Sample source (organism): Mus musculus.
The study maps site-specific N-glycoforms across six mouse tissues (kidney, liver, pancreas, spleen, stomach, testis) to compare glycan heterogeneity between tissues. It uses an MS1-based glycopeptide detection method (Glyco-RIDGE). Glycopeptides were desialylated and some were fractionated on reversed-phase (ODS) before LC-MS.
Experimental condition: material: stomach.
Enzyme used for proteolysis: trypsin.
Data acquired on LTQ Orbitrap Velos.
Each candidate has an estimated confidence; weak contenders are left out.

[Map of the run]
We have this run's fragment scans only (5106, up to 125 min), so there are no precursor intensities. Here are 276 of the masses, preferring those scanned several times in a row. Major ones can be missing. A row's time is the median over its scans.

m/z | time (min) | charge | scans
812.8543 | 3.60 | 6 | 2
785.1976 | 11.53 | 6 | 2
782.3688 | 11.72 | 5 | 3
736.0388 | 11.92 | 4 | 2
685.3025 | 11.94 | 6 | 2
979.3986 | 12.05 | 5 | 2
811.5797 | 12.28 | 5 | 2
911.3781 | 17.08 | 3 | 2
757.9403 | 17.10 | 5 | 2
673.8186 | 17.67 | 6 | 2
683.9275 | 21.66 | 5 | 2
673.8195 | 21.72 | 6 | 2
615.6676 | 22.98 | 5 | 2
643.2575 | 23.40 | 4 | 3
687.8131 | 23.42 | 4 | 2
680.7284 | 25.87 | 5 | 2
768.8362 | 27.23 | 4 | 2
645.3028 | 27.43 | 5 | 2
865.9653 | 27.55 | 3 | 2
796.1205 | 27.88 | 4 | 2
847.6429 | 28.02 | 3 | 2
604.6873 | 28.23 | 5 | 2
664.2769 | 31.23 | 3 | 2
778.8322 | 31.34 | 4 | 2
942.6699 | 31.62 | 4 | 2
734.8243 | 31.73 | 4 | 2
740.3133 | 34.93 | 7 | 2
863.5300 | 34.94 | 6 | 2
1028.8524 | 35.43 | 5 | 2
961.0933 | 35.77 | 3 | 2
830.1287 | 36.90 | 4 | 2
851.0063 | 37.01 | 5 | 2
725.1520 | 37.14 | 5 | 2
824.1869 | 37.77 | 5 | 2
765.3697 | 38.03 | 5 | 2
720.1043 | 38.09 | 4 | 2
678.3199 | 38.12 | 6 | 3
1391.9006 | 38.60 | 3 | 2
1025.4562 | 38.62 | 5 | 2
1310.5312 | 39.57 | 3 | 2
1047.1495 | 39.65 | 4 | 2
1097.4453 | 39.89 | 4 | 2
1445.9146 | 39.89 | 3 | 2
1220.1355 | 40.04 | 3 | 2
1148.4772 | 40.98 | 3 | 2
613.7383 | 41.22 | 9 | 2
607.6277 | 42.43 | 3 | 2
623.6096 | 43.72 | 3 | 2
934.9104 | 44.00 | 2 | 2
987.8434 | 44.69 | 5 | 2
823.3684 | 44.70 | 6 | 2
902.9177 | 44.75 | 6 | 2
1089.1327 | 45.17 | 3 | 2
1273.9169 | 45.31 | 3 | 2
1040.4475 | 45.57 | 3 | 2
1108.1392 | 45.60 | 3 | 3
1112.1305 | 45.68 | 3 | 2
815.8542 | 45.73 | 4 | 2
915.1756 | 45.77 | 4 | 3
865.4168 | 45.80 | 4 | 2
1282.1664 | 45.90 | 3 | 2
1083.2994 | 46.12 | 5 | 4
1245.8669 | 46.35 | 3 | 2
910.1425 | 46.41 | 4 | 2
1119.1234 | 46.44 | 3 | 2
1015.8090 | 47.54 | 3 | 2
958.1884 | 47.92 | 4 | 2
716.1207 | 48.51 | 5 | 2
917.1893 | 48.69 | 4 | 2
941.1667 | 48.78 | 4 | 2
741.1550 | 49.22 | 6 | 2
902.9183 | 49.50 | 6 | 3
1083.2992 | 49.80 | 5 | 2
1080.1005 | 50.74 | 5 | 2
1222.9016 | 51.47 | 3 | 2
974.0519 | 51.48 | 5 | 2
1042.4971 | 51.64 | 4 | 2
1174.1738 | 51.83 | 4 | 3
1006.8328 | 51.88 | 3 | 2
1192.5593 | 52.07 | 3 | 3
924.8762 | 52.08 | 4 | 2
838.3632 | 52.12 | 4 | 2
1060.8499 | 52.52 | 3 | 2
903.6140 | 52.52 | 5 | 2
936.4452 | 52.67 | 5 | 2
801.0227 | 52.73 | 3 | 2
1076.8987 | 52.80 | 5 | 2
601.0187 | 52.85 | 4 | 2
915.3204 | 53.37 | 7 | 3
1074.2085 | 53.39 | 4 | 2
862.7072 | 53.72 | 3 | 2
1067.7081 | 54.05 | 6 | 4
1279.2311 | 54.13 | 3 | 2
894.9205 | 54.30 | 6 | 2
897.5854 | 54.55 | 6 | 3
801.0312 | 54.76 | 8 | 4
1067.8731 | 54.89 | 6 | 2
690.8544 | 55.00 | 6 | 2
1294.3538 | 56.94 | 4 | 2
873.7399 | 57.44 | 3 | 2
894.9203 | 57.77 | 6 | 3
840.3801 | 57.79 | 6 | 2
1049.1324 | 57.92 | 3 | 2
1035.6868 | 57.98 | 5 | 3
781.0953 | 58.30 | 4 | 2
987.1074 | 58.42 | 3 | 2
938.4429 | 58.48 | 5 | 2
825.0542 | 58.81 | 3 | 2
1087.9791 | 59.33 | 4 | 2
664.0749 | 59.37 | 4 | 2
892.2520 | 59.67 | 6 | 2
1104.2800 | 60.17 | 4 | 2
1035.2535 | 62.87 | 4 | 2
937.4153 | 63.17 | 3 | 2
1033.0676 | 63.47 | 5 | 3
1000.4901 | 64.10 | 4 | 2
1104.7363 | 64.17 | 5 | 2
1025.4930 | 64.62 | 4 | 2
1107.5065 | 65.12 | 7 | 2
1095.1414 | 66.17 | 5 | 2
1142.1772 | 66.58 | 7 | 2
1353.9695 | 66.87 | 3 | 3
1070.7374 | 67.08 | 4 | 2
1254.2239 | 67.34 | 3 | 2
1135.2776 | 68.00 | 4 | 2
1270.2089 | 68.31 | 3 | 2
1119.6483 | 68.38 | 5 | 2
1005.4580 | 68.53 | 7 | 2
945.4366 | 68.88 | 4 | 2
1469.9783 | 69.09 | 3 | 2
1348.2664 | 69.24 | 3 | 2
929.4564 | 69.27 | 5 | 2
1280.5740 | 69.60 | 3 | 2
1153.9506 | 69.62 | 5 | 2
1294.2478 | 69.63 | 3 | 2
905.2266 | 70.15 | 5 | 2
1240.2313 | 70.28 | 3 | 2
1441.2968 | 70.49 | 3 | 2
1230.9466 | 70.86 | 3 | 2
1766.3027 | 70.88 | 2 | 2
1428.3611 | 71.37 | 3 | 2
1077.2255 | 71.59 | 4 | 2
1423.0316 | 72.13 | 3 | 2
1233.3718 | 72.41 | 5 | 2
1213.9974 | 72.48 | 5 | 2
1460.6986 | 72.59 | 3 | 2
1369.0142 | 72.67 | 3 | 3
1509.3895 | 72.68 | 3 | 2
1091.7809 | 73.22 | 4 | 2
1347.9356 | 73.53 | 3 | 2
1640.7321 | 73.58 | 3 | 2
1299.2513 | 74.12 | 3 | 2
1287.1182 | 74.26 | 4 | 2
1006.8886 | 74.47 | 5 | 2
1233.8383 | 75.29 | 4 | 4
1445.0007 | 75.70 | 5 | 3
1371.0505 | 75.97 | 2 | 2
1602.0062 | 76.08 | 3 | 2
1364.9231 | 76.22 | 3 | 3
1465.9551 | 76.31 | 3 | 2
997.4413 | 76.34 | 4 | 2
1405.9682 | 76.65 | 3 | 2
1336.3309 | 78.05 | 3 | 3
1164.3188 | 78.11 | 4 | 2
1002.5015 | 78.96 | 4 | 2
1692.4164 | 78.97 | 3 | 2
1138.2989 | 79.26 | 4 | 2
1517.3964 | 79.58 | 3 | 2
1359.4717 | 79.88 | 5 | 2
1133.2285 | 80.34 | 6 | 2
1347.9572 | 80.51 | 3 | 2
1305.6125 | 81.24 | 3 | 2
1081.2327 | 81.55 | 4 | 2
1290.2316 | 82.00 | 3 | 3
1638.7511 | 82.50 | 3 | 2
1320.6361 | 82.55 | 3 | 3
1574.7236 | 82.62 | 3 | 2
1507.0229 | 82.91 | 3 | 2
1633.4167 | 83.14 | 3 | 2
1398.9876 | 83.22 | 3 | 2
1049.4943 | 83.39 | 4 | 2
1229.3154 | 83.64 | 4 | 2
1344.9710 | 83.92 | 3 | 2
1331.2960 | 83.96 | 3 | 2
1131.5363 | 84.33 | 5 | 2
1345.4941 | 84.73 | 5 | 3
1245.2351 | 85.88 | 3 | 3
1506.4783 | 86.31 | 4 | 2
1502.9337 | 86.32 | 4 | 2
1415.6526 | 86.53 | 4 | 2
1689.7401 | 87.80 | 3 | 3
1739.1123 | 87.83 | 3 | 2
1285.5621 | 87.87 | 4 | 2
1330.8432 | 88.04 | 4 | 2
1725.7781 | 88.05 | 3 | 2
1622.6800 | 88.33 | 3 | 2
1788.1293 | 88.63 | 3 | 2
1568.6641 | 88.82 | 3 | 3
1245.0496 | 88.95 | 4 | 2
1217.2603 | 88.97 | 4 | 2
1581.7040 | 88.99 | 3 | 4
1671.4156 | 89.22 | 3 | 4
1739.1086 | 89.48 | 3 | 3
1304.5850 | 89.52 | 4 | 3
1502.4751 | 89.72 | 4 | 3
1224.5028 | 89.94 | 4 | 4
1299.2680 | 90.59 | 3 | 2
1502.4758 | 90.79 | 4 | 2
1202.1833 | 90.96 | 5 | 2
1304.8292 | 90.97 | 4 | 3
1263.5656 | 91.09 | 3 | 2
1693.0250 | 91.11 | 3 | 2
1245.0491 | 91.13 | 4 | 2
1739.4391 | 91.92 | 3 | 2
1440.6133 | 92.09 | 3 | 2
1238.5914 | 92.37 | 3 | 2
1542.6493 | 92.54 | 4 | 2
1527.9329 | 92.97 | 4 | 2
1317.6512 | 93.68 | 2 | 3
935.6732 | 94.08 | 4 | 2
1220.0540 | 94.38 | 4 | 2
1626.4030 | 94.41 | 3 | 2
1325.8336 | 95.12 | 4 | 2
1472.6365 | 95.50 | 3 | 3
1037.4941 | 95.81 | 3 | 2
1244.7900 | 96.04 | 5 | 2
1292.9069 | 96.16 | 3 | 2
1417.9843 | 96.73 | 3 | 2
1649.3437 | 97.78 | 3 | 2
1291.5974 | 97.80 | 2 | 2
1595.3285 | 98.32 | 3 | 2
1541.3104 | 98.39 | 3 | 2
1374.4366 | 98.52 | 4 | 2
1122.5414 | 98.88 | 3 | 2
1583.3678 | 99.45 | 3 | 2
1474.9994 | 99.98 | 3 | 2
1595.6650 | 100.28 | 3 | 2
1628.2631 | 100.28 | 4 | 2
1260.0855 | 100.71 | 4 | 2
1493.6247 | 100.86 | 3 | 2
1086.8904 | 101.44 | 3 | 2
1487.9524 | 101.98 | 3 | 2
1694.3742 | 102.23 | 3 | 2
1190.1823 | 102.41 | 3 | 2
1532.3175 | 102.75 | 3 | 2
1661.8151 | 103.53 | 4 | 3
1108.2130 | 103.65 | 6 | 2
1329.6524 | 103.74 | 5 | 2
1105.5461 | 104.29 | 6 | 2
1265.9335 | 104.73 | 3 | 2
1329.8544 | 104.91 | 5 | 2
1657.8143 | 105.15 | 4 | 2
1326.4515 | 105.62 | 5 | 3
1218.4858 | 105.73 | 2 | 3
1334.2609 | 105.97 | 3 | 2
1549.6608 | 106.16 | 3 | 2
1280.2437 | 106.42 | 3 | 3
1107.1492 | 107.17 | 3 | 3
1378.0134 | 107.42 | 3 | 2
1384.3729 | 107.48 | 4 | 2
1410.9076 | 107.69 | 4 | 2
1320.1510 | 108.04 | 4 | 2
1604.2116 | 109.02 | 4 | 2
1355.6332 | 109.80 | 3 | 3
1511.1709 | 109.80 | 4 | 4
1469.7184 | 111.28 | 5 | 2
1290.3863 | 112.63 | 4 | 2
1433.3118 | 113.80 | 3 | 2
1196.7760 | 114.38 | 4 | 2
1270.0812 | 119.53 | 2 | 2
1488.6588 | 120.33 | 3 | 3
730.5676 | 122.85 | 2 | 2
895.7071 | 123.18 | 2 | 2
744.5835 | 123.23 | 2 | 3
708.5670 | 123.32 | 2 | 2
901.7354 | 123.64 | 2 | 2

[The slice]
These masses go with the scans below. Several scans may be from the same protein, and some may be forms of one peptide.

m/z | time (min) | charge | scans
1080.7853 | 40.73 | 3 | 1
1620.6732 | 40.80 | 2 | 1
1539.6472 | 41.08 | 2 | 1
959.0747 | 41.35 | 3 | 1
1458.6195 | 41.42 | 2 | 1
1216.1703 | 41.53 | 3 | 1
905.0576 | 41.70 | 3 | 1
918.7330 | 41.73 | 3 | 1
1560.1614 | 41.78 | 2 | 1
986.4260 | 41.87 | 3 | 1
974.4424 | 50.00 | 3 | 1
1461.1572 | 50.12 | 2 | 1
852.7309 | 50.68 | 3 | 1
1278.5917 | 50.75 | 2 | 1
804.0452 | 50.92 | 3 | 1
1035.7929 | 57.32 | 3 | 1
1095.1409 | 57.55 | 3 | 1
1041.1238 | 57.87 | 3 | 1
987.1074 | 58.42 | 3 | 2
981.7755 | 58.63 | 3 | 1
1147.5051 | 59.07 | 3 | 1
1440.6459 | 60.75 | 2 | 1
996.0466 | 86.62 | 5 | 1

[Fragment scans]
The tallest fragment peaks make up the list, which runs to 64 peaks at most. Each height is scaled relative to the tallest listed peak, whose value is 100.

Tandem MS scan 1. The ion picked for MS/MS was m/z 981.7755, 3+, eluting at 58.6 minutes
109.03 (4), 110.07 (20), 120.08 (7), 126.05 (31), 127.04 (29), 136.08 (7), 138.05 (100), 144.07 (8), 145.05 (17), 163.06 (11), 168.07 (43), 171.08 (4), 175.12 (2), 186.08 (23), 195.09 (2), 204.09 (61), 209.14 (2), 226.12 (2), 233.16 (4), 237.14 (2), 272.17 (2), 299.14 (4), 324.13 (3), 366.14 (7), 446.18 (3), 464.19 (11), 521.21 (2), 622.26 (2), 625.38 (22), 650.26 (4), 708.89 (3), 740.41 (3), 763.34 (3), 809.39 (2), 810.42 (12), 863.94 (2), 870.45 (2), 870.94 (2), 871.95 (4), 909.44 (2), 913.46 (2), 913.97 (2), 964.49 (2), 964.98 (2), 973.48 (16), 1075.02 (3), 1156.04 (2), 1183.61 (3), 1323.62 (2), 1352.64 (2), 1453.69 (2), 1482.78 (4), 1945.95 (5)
Candidate: YYHGELSYLNVTRK, glycosylated (about 1200 Da of glycan, composition uncertain) [very likely]
What each peak is:
109.03 4 unassigned
110.07 20 imm. H
120.08 7 unassigned
126.05 31 unassigned
127.04 29 unassigned
136.08 7 imm. Y
138.05 100 oxonium HexNAc fragment
144.07 8 oxonium HexNAc fragment
145.05 17 unassigned
163.06 11 unassigned
168.07 43 oxonium HexNAc-2H2O
171.08 4 unassigned
175.12 2 unassigned
186.08 23 oxonium HexNAc-H2O
195.09 2 int(HG)
204.09 61 oxonium HexNAc
209.14 2 unassigned
226.12 2 unassigned
233.16 4 unassigned
237.14 2 unassigned
272.17 2 unassigned
299.14 4 a2+
324.13 3 int(HGE)
366.14 7 oxonium HexHexNAc
446.18 3 b3-H2O+
464.19 11 b3+
521.21 2 b4+
622.26 2 a5+
625.38 22 unassigned
650.26 4 b5+
708.89 3 y12++
740.41 3 unassigned
763.34 3 b6+
809.39 2 unassigned
810.42 12 unassigned
863.94 2 unassigned
870.45 2 unassigned
870.94 2 unassigned
871.95 4 Y0++
909.44 2 unassigned
913.46 2 unassigned
913.97 2 unassigned
964.49 2 unassigned
964.98 2 unassigned
973.48 16 Y1++
1075.02 3 Y2++
1156.04 2 Y3++
1183.61 3 unassigned
1323.62 2 unassigned
1352.64 2 unassigned
1453.69 2 unassigned
1482.78 4 unassigned
1945.95 5 Y1+

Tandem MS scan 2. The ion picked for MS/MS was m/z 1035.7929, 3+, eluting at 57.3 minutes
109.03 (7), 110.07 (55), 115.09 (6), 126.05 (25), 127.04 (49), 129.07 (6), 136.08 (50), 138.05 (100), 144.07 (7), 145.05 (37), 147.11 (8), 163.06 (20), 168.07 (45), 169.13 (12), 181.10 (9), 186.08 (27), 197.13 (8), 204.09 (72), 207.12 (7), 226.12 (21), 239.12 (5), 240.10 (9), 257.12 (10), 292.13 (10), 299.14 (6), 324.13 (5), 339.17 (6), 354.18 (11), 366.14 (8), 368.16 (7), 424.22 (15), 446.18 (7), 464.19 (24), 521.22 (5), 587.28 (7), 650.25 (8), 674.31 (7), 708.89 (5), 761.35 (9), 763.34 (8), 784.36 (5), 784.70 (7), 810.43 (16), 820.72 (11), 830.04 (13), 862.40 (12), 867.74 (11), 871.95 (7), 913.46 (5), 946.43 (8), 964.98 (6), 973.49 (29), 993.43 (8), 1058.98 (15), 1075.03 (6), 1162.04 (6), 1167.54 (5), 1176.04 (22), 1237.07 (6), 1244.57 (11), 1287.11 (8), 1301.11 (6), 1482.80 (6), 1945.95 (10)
Candidate: YYHGELSYLNVTRK carrying about 1362 Da of N-glycan of unsettled composition [very likely]
What each peak is:
109.03 7 unassigned
110.07 55 imm. H
115.09 6 unassigned
126.05 25 unassigned
127.04 49 unassigned
129.07 6 unassigned
136.08 50 imm. Y
138.05 100 oxonium HexNAc fragment
144.07 7 oxonium HexNAc fragment
145.05 37 unassigned
147.11 8 y1+
163.06 20 unassigned
168.07 45 oxonium HexNAc-2H2O
169.13 12 unassigned
181.10 9 unassigned
186.08 27 oxonium HexNAc-H2O
197.13 8 unassigned
204.09 72 oxonium HexNAc
207.12 7 unassigned
226.12 21 unassigned
239.12 5 unassigned
240.10 9 unassigned
257.12 10 unassigned
292.13 10 unassigned
299.14 6 a2+
324.13 5 int(HGE)
339.17 6 unassigned
354.18 11 unassigned
366.14 8 oxonium HexHexNAc
368.16 7 unassigned
424.22 15 unassigned
446.18 7 b3-H2O+
464.19 24 b3+
521.22 5 b4+
587.28 7 unassigned
650.25 8 b5+
674.31 7 unassigned
708.89 5 y12++
761.35 9 unassigned
763.34 8 b6+
784.36 5 unassigned
784.70 7 unassigned
810.43 16 unassigned
820.72 11 unassigned
830.04 13 unassigned
862.40 12 unassigned
867.74 11 unassigned
871.95 7 Y0++
913.46 5 unassigned
946.43 8 unassigned
964.98 6 unassigned
973.49 29 Y1++
993.43 8 unassigned
1058.98 15 unassigned
1075.03 6 Y2++
1162.04 6 unassigned
1167.54 5 unassigned
1176.04 22 unassigned
1237.07 6 Y4++
1244.57 11 unassigned
1287.11 8 unassigned
1301.11 6 unassigned
1482.80 6 unassigned
1945.95 10 Y1+

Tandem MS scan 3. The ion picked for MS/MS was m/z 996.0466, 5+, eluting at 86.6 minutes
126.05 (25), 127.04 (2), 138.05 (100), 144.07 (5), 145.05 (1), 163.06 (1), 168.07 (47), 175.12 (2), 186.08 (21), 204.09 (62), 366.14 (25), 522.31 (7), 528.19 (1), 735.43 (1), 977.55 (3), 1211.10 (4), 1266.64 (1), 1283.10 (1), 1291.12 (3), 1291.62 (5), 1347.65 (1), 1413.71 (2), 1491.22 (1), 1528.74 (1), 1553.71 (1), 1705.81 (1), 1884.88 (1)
Candidate: no peptide assigned

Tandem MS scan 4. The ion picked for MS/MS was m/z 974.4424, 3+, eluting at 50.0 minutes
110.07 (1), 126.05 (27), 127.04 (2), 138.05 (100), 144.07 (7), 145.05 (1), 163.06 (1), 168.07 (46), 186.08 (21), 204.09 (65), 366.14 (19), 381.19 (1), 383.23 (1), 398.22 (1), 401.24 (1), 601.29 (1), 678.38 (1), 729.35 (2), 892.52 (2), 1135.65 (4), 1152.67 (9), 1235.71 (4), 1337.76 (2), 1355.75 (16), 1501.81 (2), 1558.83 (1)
Candidate: SITVLLGAHN[Glycan:HexNAc4Hex5Fuc1]K [very likely]
What each peak is:
110.07 1 imm. H
126.05 27 unassigned
127.04 2 unassigned
138.05 100 oxonium HexNAc fragment
144.07 7 oxonium HexNAc fragment
145.05 1 unassigned
163.06 1 unassigned
168.07 46 oxonium HexNAc-2H2O
186.08 21 oxonium HexNAc-H2O
204.09 65 oxonium HexNAc
366.14 19 oxonium HexHexNAc
381.19 1 y3-NH3+
383.23 1 b4-H2O+
398.22 1 y3+
401.24 1 b4+
601.29 1 unassigned
678.38 1 Y1++
729.35 2 unassigned
892.52 2 b9+
1135.65 4 unassigned
1152.67 9 Y0+
1235.71 4 unassigned
1337.76 2 unassigned
1355.75 16 Y1+
1501.81 2 Y1+Fuc+
1558.83 1 Y2+

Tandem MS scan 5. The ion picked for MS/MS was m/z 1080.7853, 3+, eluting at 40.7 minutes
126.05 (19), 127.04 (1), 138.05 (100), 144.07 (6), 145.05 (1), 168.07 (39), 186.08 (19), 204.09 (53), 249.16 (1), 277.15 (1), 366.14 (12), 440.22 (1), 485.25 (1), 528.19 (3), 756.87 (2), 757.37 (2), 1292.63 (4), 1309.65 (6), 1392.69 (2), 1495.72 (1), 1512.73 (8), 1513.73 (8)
Candidate: YLYLASNHSNK carrying about 1931 Da of N-glycan of unsettled composition [very likely]
What each peak is:
126.05 19 unassigned
127.04 1 unassigned
138.05 100 oxonium HexNAc fragment
144.07 6 oxonium HexNAc fragment
145.05 1 unassigned
168.07 39 oxonium HexNAc-2H2O
186.08 19 oxonium HexNAc-H2O
204.09 53 oxonium HexNAc
249.16 1 a2+
277.15 1 b2+
366.14 12 oxonium HexHexNAc
440.22 1 b3+
485.25 1 y4+
528.19 3 oxonium Hex2HexNAc
756.87 2 Y1++
757.37 2 y7+
1292.63 4 unassigned
1309.65 6 Y0+
1392.69 2 unassigned
1495.72 1 unassigned
1512.73 8 Y1+
1513.73 8 Y1+ isotope

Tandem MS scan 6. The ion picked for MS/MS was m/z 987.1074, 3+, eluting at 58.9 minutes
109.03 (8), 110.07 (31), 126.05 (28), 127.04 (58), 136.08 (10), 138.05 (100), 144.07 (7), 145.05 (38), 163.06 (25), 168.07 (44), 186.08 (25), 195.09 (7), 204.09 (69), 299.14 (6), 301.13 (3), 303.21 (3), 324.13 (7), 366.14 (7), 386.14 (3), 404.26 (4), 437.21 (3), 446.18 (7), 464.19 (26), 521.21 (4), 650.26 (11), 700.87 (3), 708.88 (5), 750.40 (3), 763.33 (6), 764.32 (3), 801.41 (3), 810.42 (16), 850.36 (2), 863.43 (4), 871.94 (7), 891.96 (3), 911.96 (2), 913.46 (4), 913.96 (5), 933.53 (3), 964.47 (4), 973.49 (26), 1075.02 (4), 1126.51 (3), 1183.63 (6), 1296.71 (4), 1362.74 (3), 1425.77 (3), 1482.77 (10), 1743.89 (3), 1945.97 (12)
Candidate: YYHGELSYLN[Glycan:HexNAc2Hex5]VTRK [very likely]
What each peak is:
109.03 8 unassigned
110.07 31 imm. H
126.05 28 unassigned
127.04 58 unassigned
136.08 10 imm. Y
138.05 100 oxonium HexNAc fragment
144.07 7 oxonium HexNAc fragment
145.05 38 unassigned
163.06 25 unassigned
168.07 44 oxonium HexNAc-2H2O
186.08 25 oxonium HexNAc-H2O
195.09 7 int(HG)
204.09 69 oxonium HexNAc
299.14 6 a2+
301.13 3 int(YH)
303.21 3 y2+
324.13 7 int(HGE)
366.14 7 oxonium HexHexNAc
386.14 3 unassigned
404.26 4 y3+
437.21 3 int(HGEL)
446.18 7 b3-H2O+
464.19 26 b3+
521.21 4 b4+
650.26 11 b5+
700.87 3 unassigned
708.88 5 y12++
750.40 3 unassigned
763.33 6 b6+
764.32 3 unassigned
801.41 3 unassigned
810.42 16 unassigned
850.36 2 b7+
863.43 4 unassigned
871.94 7 Y0++
891.96 3 unassigned
911.96 2 unassigned
913.46 4 unassigned
913.96 5 unassigned
933.53 3 unassigned
964.47 4 unassigned
973.49 26 Y1++
1075.02 4 Y2++
1126.51 3 b9+
1183.63 6 unassigned
1296.71 4 unassigned
1362.74 3 unassigned
1425.77 3 unassigned
1482.77 10 unassigned
1743.89 3 unassigned
1945.97 12 Y1+

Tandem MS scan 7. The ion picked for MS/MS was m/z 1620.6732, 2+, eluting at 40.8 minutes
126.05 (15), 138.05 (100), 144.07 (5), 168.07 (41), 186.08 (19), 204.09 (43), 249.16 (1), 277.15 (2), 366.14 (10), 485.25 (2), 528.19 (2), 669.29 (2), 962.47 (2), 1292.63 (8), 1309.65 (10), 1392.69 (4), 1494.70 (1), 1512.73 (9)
Candidate: YLYLASNHSNK carrying about 1931 Da of N-glycan of unsettled composition [very likely]
What each peak is:
126.05 15 unassigned
138.05 100 oxonium HexNAc fragment
144.07 5 oxonium HexNAc fragment
168.07 41 oxonium HexNAc-2H2O
186.08 19 oxonium HexNAc-H2O
204.09 43 oxonium HexNAc
249.16 1 a2+
277.15 2 b2+
366.14 10 oxonium HexHexNAc
485.25 2 y4+
528.19 2 oxonium Hex2HexNAc
669.29 2 y6-NH3+
962.47 2 b8+
1292.63 8 unassigned
1309.65 10 Y0+
1392.69 4 unassigned
1494.70 1 unassigned
1512.73 9 Y1+

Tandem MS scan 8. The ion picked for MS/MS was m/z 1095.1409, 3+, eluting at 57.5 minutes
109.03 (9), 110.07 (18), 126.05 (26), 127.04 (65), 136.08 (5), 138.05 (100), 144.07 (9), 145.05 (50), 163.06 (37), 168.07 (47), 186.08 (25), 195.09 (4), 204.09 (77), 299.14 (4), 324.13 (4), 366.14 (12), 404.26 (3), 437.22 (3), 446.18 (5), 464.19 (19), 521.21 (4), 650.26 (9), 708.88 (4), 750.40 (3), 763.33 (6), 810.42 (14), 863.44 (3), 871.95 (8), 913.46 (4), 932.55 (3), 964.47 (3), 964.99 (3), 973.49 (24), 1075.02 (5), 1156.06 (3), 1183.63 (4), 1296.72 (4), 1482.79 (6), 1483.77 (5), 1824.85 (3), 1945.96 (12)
Candidate: YYHGELSYLN[Glycan:HexNAc2Hex7]VTRK [very likely]
What each peak is:
109.03 9 unassigned
110.07 18 imm. H
126.05 26 unassigned
127.04 65 unassigned
136.08 5 imm. Y
138.05 100 oxonium HexNAc fragment
144.07 9 oxonium HexNAc fragment
145.05 50 unassigned
163.06 37 unassigned
168.07 47 oxonium HexNAc-2H2O
186.08 25 oxonium HexNAc-H2O
195.09 4 int(HG)
204.09 77 oxonium HexNAc
299.14 4 a2+
324.13 4 int(HGE)
366.14 12 oxonium HexHexNAc
404.26 3 y3+
437.22 3 unassigned
446.18 5 b3-H2O+
464.19 19 b3+
521.21 4 b4+
650.26 9 b5+
708.88 4 y12++
750.40 3 unassigned
763.33 6 b6+
810.42 14 unassigned
863.44 3 unassigned
871.95 8 Y0++
913.46 4 unassigned
932.55 3 unassigned
964.47 3 unassigned
964.99 3 unassigned
973.49 24 Y1++
1075.02 5 Y2++
1156.06 3 Y3++
1183.63 4 unassigned
1296.72 4 unassigned
1482.79 6 unassigned
1483.77 5 unassigned
1824.85 3 unassigned
1945.96 12 Y1+

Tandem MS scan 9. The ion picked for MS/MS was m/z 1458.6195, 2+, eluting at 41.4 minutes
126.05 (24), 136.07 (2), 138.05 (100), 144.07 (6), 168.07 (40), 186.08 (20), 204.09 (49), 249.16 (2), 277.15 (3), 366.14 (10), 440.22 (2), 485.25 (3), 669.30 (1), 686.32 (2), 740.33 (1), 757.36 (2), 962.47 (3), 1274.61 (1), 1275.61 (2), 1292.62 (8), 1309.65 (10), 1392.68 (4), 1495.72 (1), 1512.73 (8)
Candidate: YLYLASNHSNK, glycosylated (about 1607 Da of glycan, composition uncertain) [very likely]
What each peak is:
126.05 24 unassigned
136.07 2 imm. Y
138.05 100 oxonium HexNAc fragment
144.07 6 oxonium HexNAc fragment
168.07 40 oxonium HexNAc-2H2O
186.08 20 oxonium HexNAc-H2O
204.09 49 oxonium HexNAc
249.16 2 a2+
277.15 3 b2+
366.14 10 oxonium HexHexNAc
440.22 2 b3+
485.25 3 y4+
669.30 1 y6-NH3+
686.32 2 y6+
740.33 1 y7-NH3+
757.36 2 y7+
962.47 3 b8+
1274.61 1 unassigned
1275.61 2 unassigned
1292.62 8 unassigned
1309.65 10 Y0+
1392.68 4 unassigned
1495.72 1 unassigned
1512.73 8 Y1+

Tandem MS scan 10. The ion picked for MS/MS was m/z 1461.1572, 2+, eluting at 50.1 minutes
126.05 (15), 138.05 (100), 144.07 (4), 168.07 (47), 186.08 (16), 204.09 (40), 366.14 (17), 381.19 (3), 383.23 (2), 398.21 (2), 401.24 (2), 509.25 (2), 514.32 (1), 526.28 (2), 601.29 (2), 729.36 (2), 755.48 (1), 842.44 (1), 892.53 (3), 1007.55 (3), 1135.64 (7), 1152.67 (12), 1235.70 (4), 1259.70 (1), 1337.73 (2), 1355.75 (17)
Candidate: SITVLLGAHNK with an N-glycan of about 1769 Da, composition not settled [very likely]
What each peak is:
126.05 15 unassigned
138.05 100 oxonium HexNAc fragment
144.07 4 oxonium HexNAc fragment
168.07 47 oxonium HexNAc-2H2O
186.08 16 oxonium HexNAc-H2O
204.09 40 oxonium HexNAc
366.14 17 oxonium HexHexNAc
381.19 3 y3-NH3+
383.23 2 b4-H2O+
398.21 2 y3+
401.24 2 b4+
509.25 2 y5-NH3+
514.32 1 b5+
526.28 2 y5+
601.29 2 unassigned
729.36 2 unassigned
755.48 1 b8+
842.44 1 unassigned
892.53 3 b9+
1007.55 3 unassigned
1135.64 7 unassigned
1152.67 12 Y0+
1235.70 4 unassigned
1259.70 1 unassigned
1337.73 2 unassigned
1355.75 17 Y1+

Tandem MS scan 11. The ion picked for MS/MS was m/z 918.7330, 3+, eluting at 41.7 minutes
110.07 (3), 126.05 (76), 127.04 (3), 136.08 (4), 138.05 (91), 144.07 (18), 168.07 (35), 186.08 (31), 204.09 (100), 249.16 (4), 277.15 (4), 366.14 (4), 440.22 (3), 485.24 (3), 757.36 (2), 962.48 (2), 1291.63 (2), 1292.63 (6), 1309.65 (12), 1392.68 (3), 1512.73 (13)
Candidate: YLYLASNHSNK with an N-glycan of about 1445 Da, composition not settled [very likely]
What each peak is:
110.07 3 imm. H
126.05 76 unassigned
127.04 3 unassigned
136.08 4 imm. Y
138.05 91 oxonium HexNAc fragment
144.07 18 oxonium HexNAc fragment
168.07 35 oxonium HexNAc-2H2O
186.08 31 oxonium HexNAc-H2O
204.09 100 oxonium HexNAc
249.16 4 a2+
277.15 4 b2+
366.14 4 oxonium HexHexNAc
440.22 3 b3+
485.24 3 y4+
757.36 2 y7+
962.48 2 b8+
1291.63 2 unassigned
1292.63 6 unassigned
1309.65 12 Y0+
1392.68 3 unassigned
1512.73 13 Y1+

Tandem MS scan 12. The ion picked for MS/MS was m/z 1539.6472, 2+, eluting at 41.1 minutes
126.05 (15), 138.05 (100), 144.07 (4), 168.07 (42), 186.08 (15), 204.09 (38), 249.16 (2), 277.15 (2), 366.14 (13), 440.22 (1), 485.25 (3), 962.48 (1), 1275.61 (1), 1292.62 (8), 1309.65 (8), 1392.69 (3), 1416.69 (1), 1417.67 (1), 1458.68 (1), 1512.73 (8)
Candidate: YLYLASNHSNK carrying about 1769 Da of N-glycan of unsettled composition [very likely]
What each peak is:
126.05 15 unassigned
138.05 100 oxonium HexNAc fragment
144.07 4 oxonium HexNAc fragment
168.07 42 oxonium HexNAc-2H2O
186.08 15 oxonium HexNAc-H2O
204.09 38 oxonium HexNAc
249.16 2 a2+
277.15 2 b2+
366.14 13 oxonium HexHexNAc
440.22 1 b3+
485.25 3 y4+
962.48 1 b8+
1275.61 1 unassigned
1292.62 8 unassigned
1309.65 8 Y0+
1392.69 3 unassigned
1416.69 1 unassigned
1417.67 1 unassigned
1458.68 1 unassigned
1512.73 8 Y1+

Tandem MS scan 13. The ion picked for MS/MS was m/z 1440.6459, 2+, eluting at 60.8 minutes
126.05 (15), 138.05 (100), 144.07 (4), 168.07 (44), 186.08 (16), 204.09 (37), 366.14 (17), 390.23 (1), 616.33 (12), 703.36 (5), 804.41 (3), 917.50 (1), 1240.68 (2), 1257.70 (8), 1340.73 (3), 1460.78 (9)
Candidate: LLN[Glycan:HexNAc4Hex5]LTSPEATAK [very likely]
What each peak is:
126.05 15 unassigned
138.05 100 oxonium HexNAc fragment
144.07 4 oxonium HexNAc fragment
168.07 44 oxonium HexNAc-2H2O
186.08 16 oxonium HexNAc-H2O
204.09 37 oxonium HexNAc
366.14 17 oxonium HexHexNAc
390.23 1 y4+
616.33 12 y6+
703.36 5 y7+
804.41 3 y8+
917.50 1 y9+
1240.68 2 unassigned
1257.70 8 Y0+
1340.73 3 unassigned
1460.78 9 Y1+

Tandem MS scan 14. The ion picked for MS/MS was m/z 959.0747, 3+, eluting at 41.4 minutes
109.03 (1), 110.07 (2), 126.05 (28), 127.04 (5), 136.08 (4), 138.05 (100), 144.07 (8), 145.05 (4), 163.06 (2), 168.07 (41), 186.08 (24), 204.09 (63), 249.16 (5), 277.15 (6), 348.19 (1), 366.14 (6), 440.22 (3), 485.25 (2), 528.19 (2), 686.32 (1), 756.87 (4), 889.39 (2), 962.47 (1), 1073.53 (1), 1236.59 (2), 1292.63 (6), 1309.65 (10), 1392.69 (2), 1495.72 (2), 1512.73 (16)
Candidate: YLYLASNHSNK with an N-glycan of about 1566 Da, composition not settled [very likely]
What each peak is:
109.03 1 unassigned
110.07 2 imm. H
126.05 28 unassigned
127.04 5 unassigned
136.08 4 imm. Y
138.05 100 oxonium HexNAc fragment
144.07 8 oxonium HexNAc fragment
145.05 4 unassigned
163.06 2 unassigned
168.07 41 oxonium HexNAc-2H2O
186.08 24 oxonium HexNAc-H2O
204.09 63 oxonium HexNAc
249.16 5 a2+
277.15 6 b2+
348.19 1 y3+
366.14 6 oxonium HexHexNAc
440.22 3 b3+
485.25 2 y4+
528.19 2 oxonium Hex2HexNAc
686.32 1 y6+
756.87 4 Y1++
889.39 2 unassigned
962.47 1 b8+
1073.53 1 unassigned
1236.59 2 unassigned
1292.63 6 unassigned
1309.65 10 Y0+
1392.69 2 unassigned
1495.72 2 unassigned
1512.73 16 Y1+

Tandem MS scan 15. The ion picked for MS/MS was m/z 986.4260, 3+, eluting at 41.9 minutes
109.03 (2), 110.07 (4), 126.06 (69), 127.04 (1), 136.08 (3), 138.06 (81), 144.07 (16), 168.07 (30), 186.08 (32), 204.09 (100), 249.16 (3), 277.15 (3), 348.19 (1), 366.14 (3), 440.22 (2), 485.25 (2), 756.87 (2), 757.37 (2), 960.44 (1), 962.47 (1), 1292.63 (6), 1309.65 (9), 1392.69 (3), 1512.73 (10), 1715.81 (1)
Candidate: YLYLASNHSNK plus an N-glycan near 1648 Da; its composition is open [very likely]
What each peak is:
109.03 2 unassigned
110.07 4 imm. H
126.06 69 unassigned
127.04 1 unassigned
136.08 3 imm. Y
138.06 81 oxonium HexNAc fragment
144.07 16 oxonium HexNAc fragment
168.07 30 oxonium HexNAc-2H2O
186.08 32 oxonium HexNAc-H2O
204.09 100 oxonium HexNAc
249.16 3 a2+
277.15 3 b2+
348.19 1 y3+
366.14 3 oxonium HexHexNAc
440.22 2 b3+
485.25 2 y4+
756.87 2 Y1++
757.37 2 Y1++ isotope
960.44 1 unassigned
962.47 1 b8+
1292.63 6 unassigned
1309.65 9 Y0+
1392.69 3 unassigned
1512.73 10 Y1+
1715.81 1 Y2+

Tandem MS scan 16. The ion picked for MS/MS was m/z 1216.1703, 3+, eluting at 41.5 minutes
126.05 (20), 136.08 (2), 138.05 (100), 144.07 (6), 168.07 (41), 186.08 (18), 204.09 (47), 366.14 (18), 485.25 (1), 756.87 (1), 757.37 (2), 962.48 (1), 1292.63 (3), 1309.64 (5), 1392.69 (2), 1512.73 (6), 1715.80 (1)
Candidate: YLYLASNHSNK carrying about 2337 Da of N-glycan of unsettled composition [very likely]
What each peak is:
126.05 20 unassigned
136.08 2 imm. Y
138.05 100 oxonium HexNAc fragment
144.07 6 oxonium HexNAc fragment
168.07 41 oxonium HexNAc-2H2O
186.08 18 oxonium HexNAc-H2O
204.09 47 oxonium HexNAc
366.14 18 oxonium HexHexNAc
485.25 1 y4+
756.87 1 Y1++
757.37 2 y7+
962.48 1 b8+
1292.63 3 unassigned
1309.64 5 Y0+
1392.69 2 unassigned
1512.73 6 Y1+
1715.80 1 Y2+

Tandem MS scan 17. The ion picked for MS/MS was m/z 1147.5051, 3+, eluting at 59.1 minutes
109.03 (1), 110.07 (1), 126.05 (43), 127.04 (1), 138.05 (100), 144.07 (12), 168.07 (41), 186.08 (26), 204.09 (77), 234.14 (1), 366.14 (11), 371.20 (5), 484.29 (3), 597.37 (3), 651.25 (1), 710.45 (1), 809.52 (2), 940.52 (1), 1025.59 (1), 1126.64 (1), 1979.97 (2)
Candidate: none found

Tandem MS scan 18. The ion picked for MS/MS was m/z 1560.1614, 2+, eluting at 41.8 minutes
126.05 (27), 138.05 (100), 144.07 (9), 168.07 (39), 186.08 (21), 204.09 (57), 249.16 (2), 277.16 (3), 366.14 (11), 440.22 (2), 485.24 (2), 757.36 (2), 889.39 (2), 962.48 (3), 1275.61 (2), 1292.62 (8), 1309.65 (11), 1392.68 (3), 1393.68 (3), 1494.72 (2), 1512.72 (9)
Candidate: YLYLASNHSNK plus an N-glycan near 1810 Da; its composition is open [very likely]
What each peak is:
126.05 27 unassigned
138.05 100 oxonium HexNAc fragment
144.07 9 oxonium HexNAc fragment
168.07 39 oxonium HexNAc-2H2O
186.08 21 oxonium HexNAc-H2O
204.09 57 oxonium HexNAc
249.16 2 a2+
277.16 3 b2+
366.14 11 oxonium HexHexNAc
440.22 2 b3+
485.24 2 y4+
757.36 2 y7+
889.39 2 unassigned
962.48 3 b8+
1275.61 2 unassigned
1292.62 8 unassigned
1309.65 11 Y0+
1392.68 3 unassigned
1393.68 3 unassigned
1494.72 2 unassigned
1512.72 9 Y1+

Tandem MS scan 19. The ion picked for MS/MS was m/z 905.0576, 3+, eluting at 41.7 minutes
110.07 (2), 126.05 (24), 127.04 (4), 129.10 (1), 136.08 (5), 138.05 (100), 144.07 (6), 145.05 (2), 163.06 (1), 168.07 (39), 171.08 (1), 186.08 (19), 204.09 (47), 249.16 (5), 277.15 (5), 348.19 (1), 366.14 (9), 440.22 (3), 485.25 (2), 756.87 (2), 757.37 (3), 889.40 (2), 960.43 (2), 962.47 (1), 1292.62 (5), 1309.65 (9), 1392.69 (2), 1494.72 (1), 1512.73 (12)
Candidate: YLYLASNHSNK, glycosylated (about 1404 Da of glycan, composition uncertain) [very likely]
What each peak is:
110.07 2 imm. H
126.05 24 unassigned
127.04 4 unassigned
129.10 1 y1-H2O+
136.08 5 imm. Y
138.05 100 oxonium HexNAc fragment
144.07 6 oxonium HexNAc fragment
145.05 2 unassigned
163.06 1 unassigned
168.07 39 oxonium HexNAc-2H2O
171.08 1 unassigned
186.08 19 oxonium HexNAc-H2O
204.09 47 oxonium HexNAc
249.16 5 a2+
277.15 5 b2+
348.19 1 y3+
366.14 9 oxonium HexHexNAc
440.22 3 b3+
485.25 2 y4+
756.87 2 Y1++
757.37 3 y7+
889.40 2 unassigned
960.43 2 unassigned
962.47 1 b8+
1292.62 5 unassigned
1309.65 9 Y0+
1392.69 2 unassigned
1494.72 1 unassigned
1512.73 12 Y1+

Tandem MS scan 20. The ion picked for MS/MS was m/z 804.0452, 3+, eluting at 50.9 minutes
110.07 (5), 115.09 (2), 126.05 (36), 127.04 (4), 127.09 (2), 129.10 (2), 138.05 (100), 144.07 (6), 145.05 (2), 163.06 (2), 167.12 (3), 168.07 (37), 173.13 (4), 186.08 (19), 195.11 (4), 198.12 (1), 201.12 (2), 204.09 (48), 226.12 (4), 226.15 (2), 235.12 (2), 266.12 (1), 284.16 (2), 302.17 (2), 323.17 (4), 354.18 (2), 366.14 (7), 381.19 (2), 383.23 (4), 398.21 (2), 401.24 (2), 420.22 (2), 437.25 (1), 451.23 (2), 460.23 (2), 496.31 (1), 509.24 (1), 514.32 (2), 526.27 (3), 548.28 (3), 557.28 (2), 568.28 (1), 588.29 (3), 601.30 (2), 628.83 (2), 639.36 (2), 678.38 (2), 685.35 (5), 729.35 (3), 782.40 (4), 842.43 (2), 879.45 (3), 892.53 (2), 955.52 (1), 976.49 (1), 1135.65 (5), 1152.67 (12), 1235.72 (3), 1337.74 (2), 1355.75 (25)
Candidate: SITVLLGAHN[Glycan:HexNAc3Hex4]K [very likely]
What each peak is:
110.07 5 imm. H
115.09 2 unassigned
126.05 36 unassigned
127.04 4 unassigned
127.09 2 unassigned
129.10 2 y1-H2O+
138.05 100 oxonium HexNAc fragment
144.07 6 oxonium HexNAc fragment
145.05 2 unassigned
163.06 2 unassigned
167.12 3 unassigned
168.07 37 oxonium HexNAc-2H2O
173.13 4 a2+
186.08 19 oxonium HexNAc-H2O
195.11 4 unassigned
198.12 1 unassigned
201.12 2 b2+
204.09 48 oxonium HexNAc
226.12 4 unassigned
226.15 2 unassigned
235.12 2 unassigned
266.12 1 int(GAH)
284.16 2 b3-H2O+
302.17 2 b3+
323.17 4 unassigned
354.18 2 unassigned
366.14 7 oxonium HexHexNAc
381.19 2 y3-NH3+
383.23 4 b4-H2O+
398.21 2 y3+
401.24 2 b4+
420.22 2 unassigned
437.25 1 unassigned
451.23 2 unassigned
460.23 2 unassigned
496.31 1 b5-H2O+
509.24 1 y5-NH3+
514.32 2 b5+
526.27 3 y5+
548.28 3 unassigned
557.28 2 unassigned
568.28 1 unassigned
588.29 3 unassigned
601.30 2 unassigned
628.83 2 unassigned
639.36 2 y6+
678.38 2 Y1++
685.35 5 unassigned
729.35 3 unassigned
782.40 4 unassigned
842.43 2 unassigned
879.45 3 unassigned
892.53 2 b9+
955.52 1 unassigned
976.49 1 unassigned
1135.65 5 unassigned
1152.67 12 Y0+
1235.72 3 unassigned
1337.74 2 unassigned
1355.75 25 Y1+

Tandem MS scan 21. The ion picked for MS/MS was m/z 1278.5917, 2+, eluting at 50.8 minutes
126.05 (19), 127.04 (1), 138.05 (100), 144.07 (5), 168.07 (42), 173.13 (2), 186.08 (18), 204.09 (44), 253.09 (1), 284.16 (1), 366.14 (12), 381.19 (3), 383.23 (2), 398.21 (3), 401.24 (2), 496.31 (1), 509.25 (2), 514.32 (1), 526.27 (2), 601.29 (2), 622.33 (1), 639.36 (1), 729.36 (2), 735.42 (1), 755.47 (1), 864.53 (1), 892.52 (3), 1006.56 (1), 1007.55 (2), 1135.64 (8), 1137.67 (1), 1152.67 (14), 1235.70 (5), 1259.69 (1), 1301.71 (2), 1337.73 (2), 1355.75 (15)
Candidate: SITVLLGAHNK, glycosylated (about 1404 Da of glycan, composition uncertain) [very likely]
What each peak is:
126.05 19 unassigned
127.04 1 unassigned
138.05 100 oxonium HexNAc fragment
144.07 5 oxonium HexNAc fragment
168.07 42 oxonium HexNAc-2H2O
173.13 2 a2+
186.08 18 oxonium HexNAc-H2O
204.09 44 oxonium HexNAc
253.09 1 unassigned
284.16 1 b3-H2O+
366.14 12 oxonium HexHexNAc
381.19 3 y3-NH3+
383.23 2 b4-H2O+
398.21 3 y3+
401.24 2 b4+
496.31 1 b5-H2O+
509.25 2 y5-NH3+
514.32 1 b5+
526.27 2 y5+
601.29 2 unassigned
622.33 1 y6-NH3+
639.36 1 y6+
729.36 2 unassigned
735.42 1 y7-NH3+
755.47 1 b8+
864.53 1 a9+
892.52 3 b9+
1006.56 1 b10+
1007.55 2 unassigned
1135.64 8 unassigned
1137.67 1 unassigned
1152.67 14 Y0+
1235.70 5 unassigned
1259.69 1 unassigned
1301.71 2 unassigned
1337.73 2 unassigned
1355.75 15 Y1+

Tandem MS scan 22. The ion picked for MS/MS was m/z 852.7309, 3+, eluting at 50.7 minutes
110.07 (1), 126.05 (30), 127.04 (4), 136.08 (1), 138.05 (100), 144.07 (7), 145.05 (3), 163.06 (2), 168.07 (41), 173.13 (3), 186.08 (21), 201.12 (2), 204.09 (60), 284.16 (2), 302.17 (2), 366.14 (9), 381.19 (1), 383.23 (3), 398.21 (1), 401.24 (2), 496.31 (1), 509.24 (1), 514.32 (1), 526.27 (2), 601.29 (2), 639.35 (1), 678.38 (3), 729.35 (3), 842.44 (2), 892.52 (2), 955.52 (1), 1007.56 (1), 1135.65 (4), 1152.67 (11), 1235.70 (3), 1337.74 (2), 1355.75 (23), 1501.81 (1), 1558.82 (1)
Candidate: SITVLLGAHN[Glycan:HexNAc3Hex4Fuc1]K [very likely]
What each peak is:
110.07 1 imm. H
126.05 30 unassigned
127.04 4 unassigned
136.08 1 unassigned
138.05 100 oxonium HexNAc fragment
144.07 7 oxonium HexNAc fragment
145.05 3 unassigned
163.06 2 unassigned
168.07 41 oxonium HexNAc-2H2O
173.13 3 a2+
186.08 21 oxonium HexNAc-H2O
201.12 2 b2+
204.09 60 oxonium HexNAc
284.16 2 b3-H2O+
302.17 2 b3+
366.14 9 oxonium HexHexNAc
381.19 1 y3-NH3+
383.23 3 b4-H2O+
398.21 1 y3+
401.24 2 b4+
496.31 1 b5-H2O+
509.24 1 y5-NH3+
514.32 1 b5+
526.27 2 y5+
601.29 2 unassigned
639.35 1 y6+
678.38 3 Y1++
729.35 3 unassigned
842.44 2 unassigned
892.52 2 b9+
955.52 1 unassigned
1007.56 1 unassigned
1135.65 4 unassigned
1152.67 11 Y0+
1235.70 3 unassigned
1337.74 2 unassigned
1355.75 23 Y1+
1501.81 1 Y1+Fuc+
1558.82 1 Y2+

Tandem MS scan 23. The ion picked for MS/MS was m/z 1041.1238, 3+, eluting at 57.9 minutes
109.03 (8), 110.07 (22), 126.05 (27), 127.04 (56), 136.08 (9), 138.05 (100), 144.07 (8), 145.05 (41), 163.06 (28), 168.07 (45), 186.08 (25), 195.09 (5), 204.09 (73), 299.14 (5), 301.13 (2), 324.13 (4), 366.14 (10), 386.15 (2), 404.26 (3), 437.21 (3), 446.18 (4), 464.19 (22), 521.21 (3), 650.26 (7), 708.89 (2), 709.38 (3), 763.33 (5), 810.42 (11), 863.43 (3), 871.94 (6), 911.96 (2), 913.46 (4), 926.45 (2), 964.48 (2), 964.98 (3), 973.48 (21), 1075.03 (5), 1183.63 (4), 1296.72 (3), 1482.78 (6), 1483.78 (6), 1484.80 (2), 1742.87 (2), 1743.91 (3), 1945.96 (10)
Candidate: YYHGELSYLN[Glycan:HexNAc2Hex6]VTRK [very likely]
What each peak is:
109.03 8 unassigned
110.07 22 imm. H
126.05 27 unassigned
127.04 56 unassigned
136.08 9 imm. Y
138.05 100 oxonium HexNAc fragment
144.07 8 oxonium HexNAc fragment
145.05 41 unassigned
163.06 28 unassigned
168.07 45 oxonium HexNAc-2H2O
186.08 25 oxonium HexNAc-H2O
195.09 5 int(HG)
204.09 73 oxonium HexNAc
299.14 5 a2+
301.13 2 int(YH)
324.13 4 int(HGE)
366.14 10 oxonium HexHexNAc
386.15 2 unassigned
404.26 3 y3+
437.21 3 int(HGEL)
446.18 4 b3-H2O+
464.19 22 b3+
521.21 3 b4+
650.26 7 b5+
708.89 2 unassigned
709.38 3 unassigned
763.33 5 b6+
810.42 11 unassigned
863.43 3 unassigned
871.94 6 Y0++
911.96 2 unassigned
913.46 4 unassigned
926.45 2 unassigned
964.48 2 unassigned
964.98 3 unassigned
973.48 21 Y1++
1075.03 5 Y2++
1183.63 4 unassigned
1296.72 3 unassigned
1482.78 6 unassigned
1483.78 6 unassigned
1484.80 2 unassigned
1742.87 2 Y0+
1743.91 3 unassigned
1945.96 10 Y1+

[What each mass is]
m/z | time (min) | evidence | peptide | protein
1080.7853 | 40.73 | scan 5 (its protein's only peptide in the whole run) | YLYLASNHSNK with an N-glycan of about 1931 Da, composition not settled | Aoc3 (rests on one peptide)
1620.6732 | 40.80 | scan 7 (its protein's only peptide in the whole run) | YLYLASNHSNK carrying about 1931 Da of N-glycan of unsettled composition | Aoc3 (rests on one peptide)
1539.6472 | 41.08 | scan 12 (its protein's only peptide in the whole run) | YLYLASNHSNK, glycosylated (about 1769 Da of glycan, composition uncertain) | Aoc3 (rests on one peptide)
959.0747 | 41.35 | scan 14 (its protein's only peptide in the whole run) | YLYLASNHSNK, glycosylated (about 1566 Da of glycan, composition uncertain) | Aoc3 (rests on one peptide)
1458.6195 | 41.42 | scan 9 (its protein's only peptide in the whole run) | YLYLASNHSNK with an N-glycan of about 1607 Da, composition not settled | Aoc3 (rests on one peptide)
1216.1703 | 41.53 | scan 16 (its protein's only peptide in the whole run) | YLYLASNHSNK, glycosylated (about 2337 Da of glycan, composition uncertain) | Aoc3 (rests on one peptide)
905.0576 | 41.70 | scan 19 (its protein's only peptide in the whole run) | YLYLASNHSNK carrying about 1404 Da of N-glycan of unsettled composition | Aoc3 (rests on one peptide)
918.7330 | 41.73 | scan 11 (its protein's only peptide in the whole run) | YLYLASNHSNK carrying about 1445 Da of N-glycan of unsettled composition | Aoc3 (rests on one peptide)
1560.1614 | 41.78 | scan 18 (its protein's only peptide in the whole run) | YLYLASNHSNK carrying about 1810 Da of N-glycan of unsettled composition | Aoc3 (rests on one peptide)
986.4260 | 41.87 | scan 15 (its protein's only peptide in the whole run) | YLYLASNHSNK carrying about 1648 Da of N-glycan of unsettled composition | Aoc3 (rests on one peptide)
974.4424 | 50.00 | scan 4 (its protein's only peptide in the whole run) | SITVLLGAHN[Glycan:HexNAc4Hex5Fuc1]K | Cma1 (rests on one peptide)
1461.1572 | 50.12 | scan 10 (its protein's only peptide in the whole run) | SITVLLGAHNK carrying about 1769 Da of N-glycan of unsettled composition | Cma1 (rests on one peptide)
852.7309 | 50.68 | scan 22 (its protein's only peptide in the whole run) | SITVLLGAHN[Glycan:HexNAc3Hex4Fuc1]K | Cma1 (rests on one peptide)
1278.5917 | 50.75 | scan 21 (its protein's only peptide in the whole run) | SITVLLGAHNK carrying about 1404 Da of N-glycan of unsettled composition | Cma1 (rests on one peptide)
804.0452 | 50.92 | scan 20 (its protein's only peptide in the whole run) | SITVLLGAHN[Glycan:HexNAc3Hex4]K | Cma1 (rests on one peptide)
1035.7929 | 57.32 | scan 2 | YYHGELSYLNVTRK carrying about 1362 Da of N-glycan of unsettled composition | Ctsd
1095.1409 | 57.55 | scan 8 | YYHGELSYLN[Glycan:HexNAc2Hex7]VTRK | Ctsd
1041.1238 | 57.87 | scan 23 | YYHGELSYLN[Glycan:HexNAc2Hex6]VTRK | Ctsd
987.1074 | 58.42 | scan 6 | YYHGELSYLN[Glycan:HexNAc2Hex5]VTRK | Ctsd
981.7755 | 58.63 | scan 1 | YYHGELSYLNVTRK, glycosylated (about 1200 Da of glycan, composition uncertain) | Ctsd
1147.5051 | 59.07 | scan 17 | no label | -
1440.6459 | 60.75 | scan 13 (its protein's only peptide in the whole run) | LLN[Glycan:HexNAc4Hex5]LTSPEATAK | Entpd2 (rests on one peptide)
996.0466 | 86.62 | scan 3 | no label | -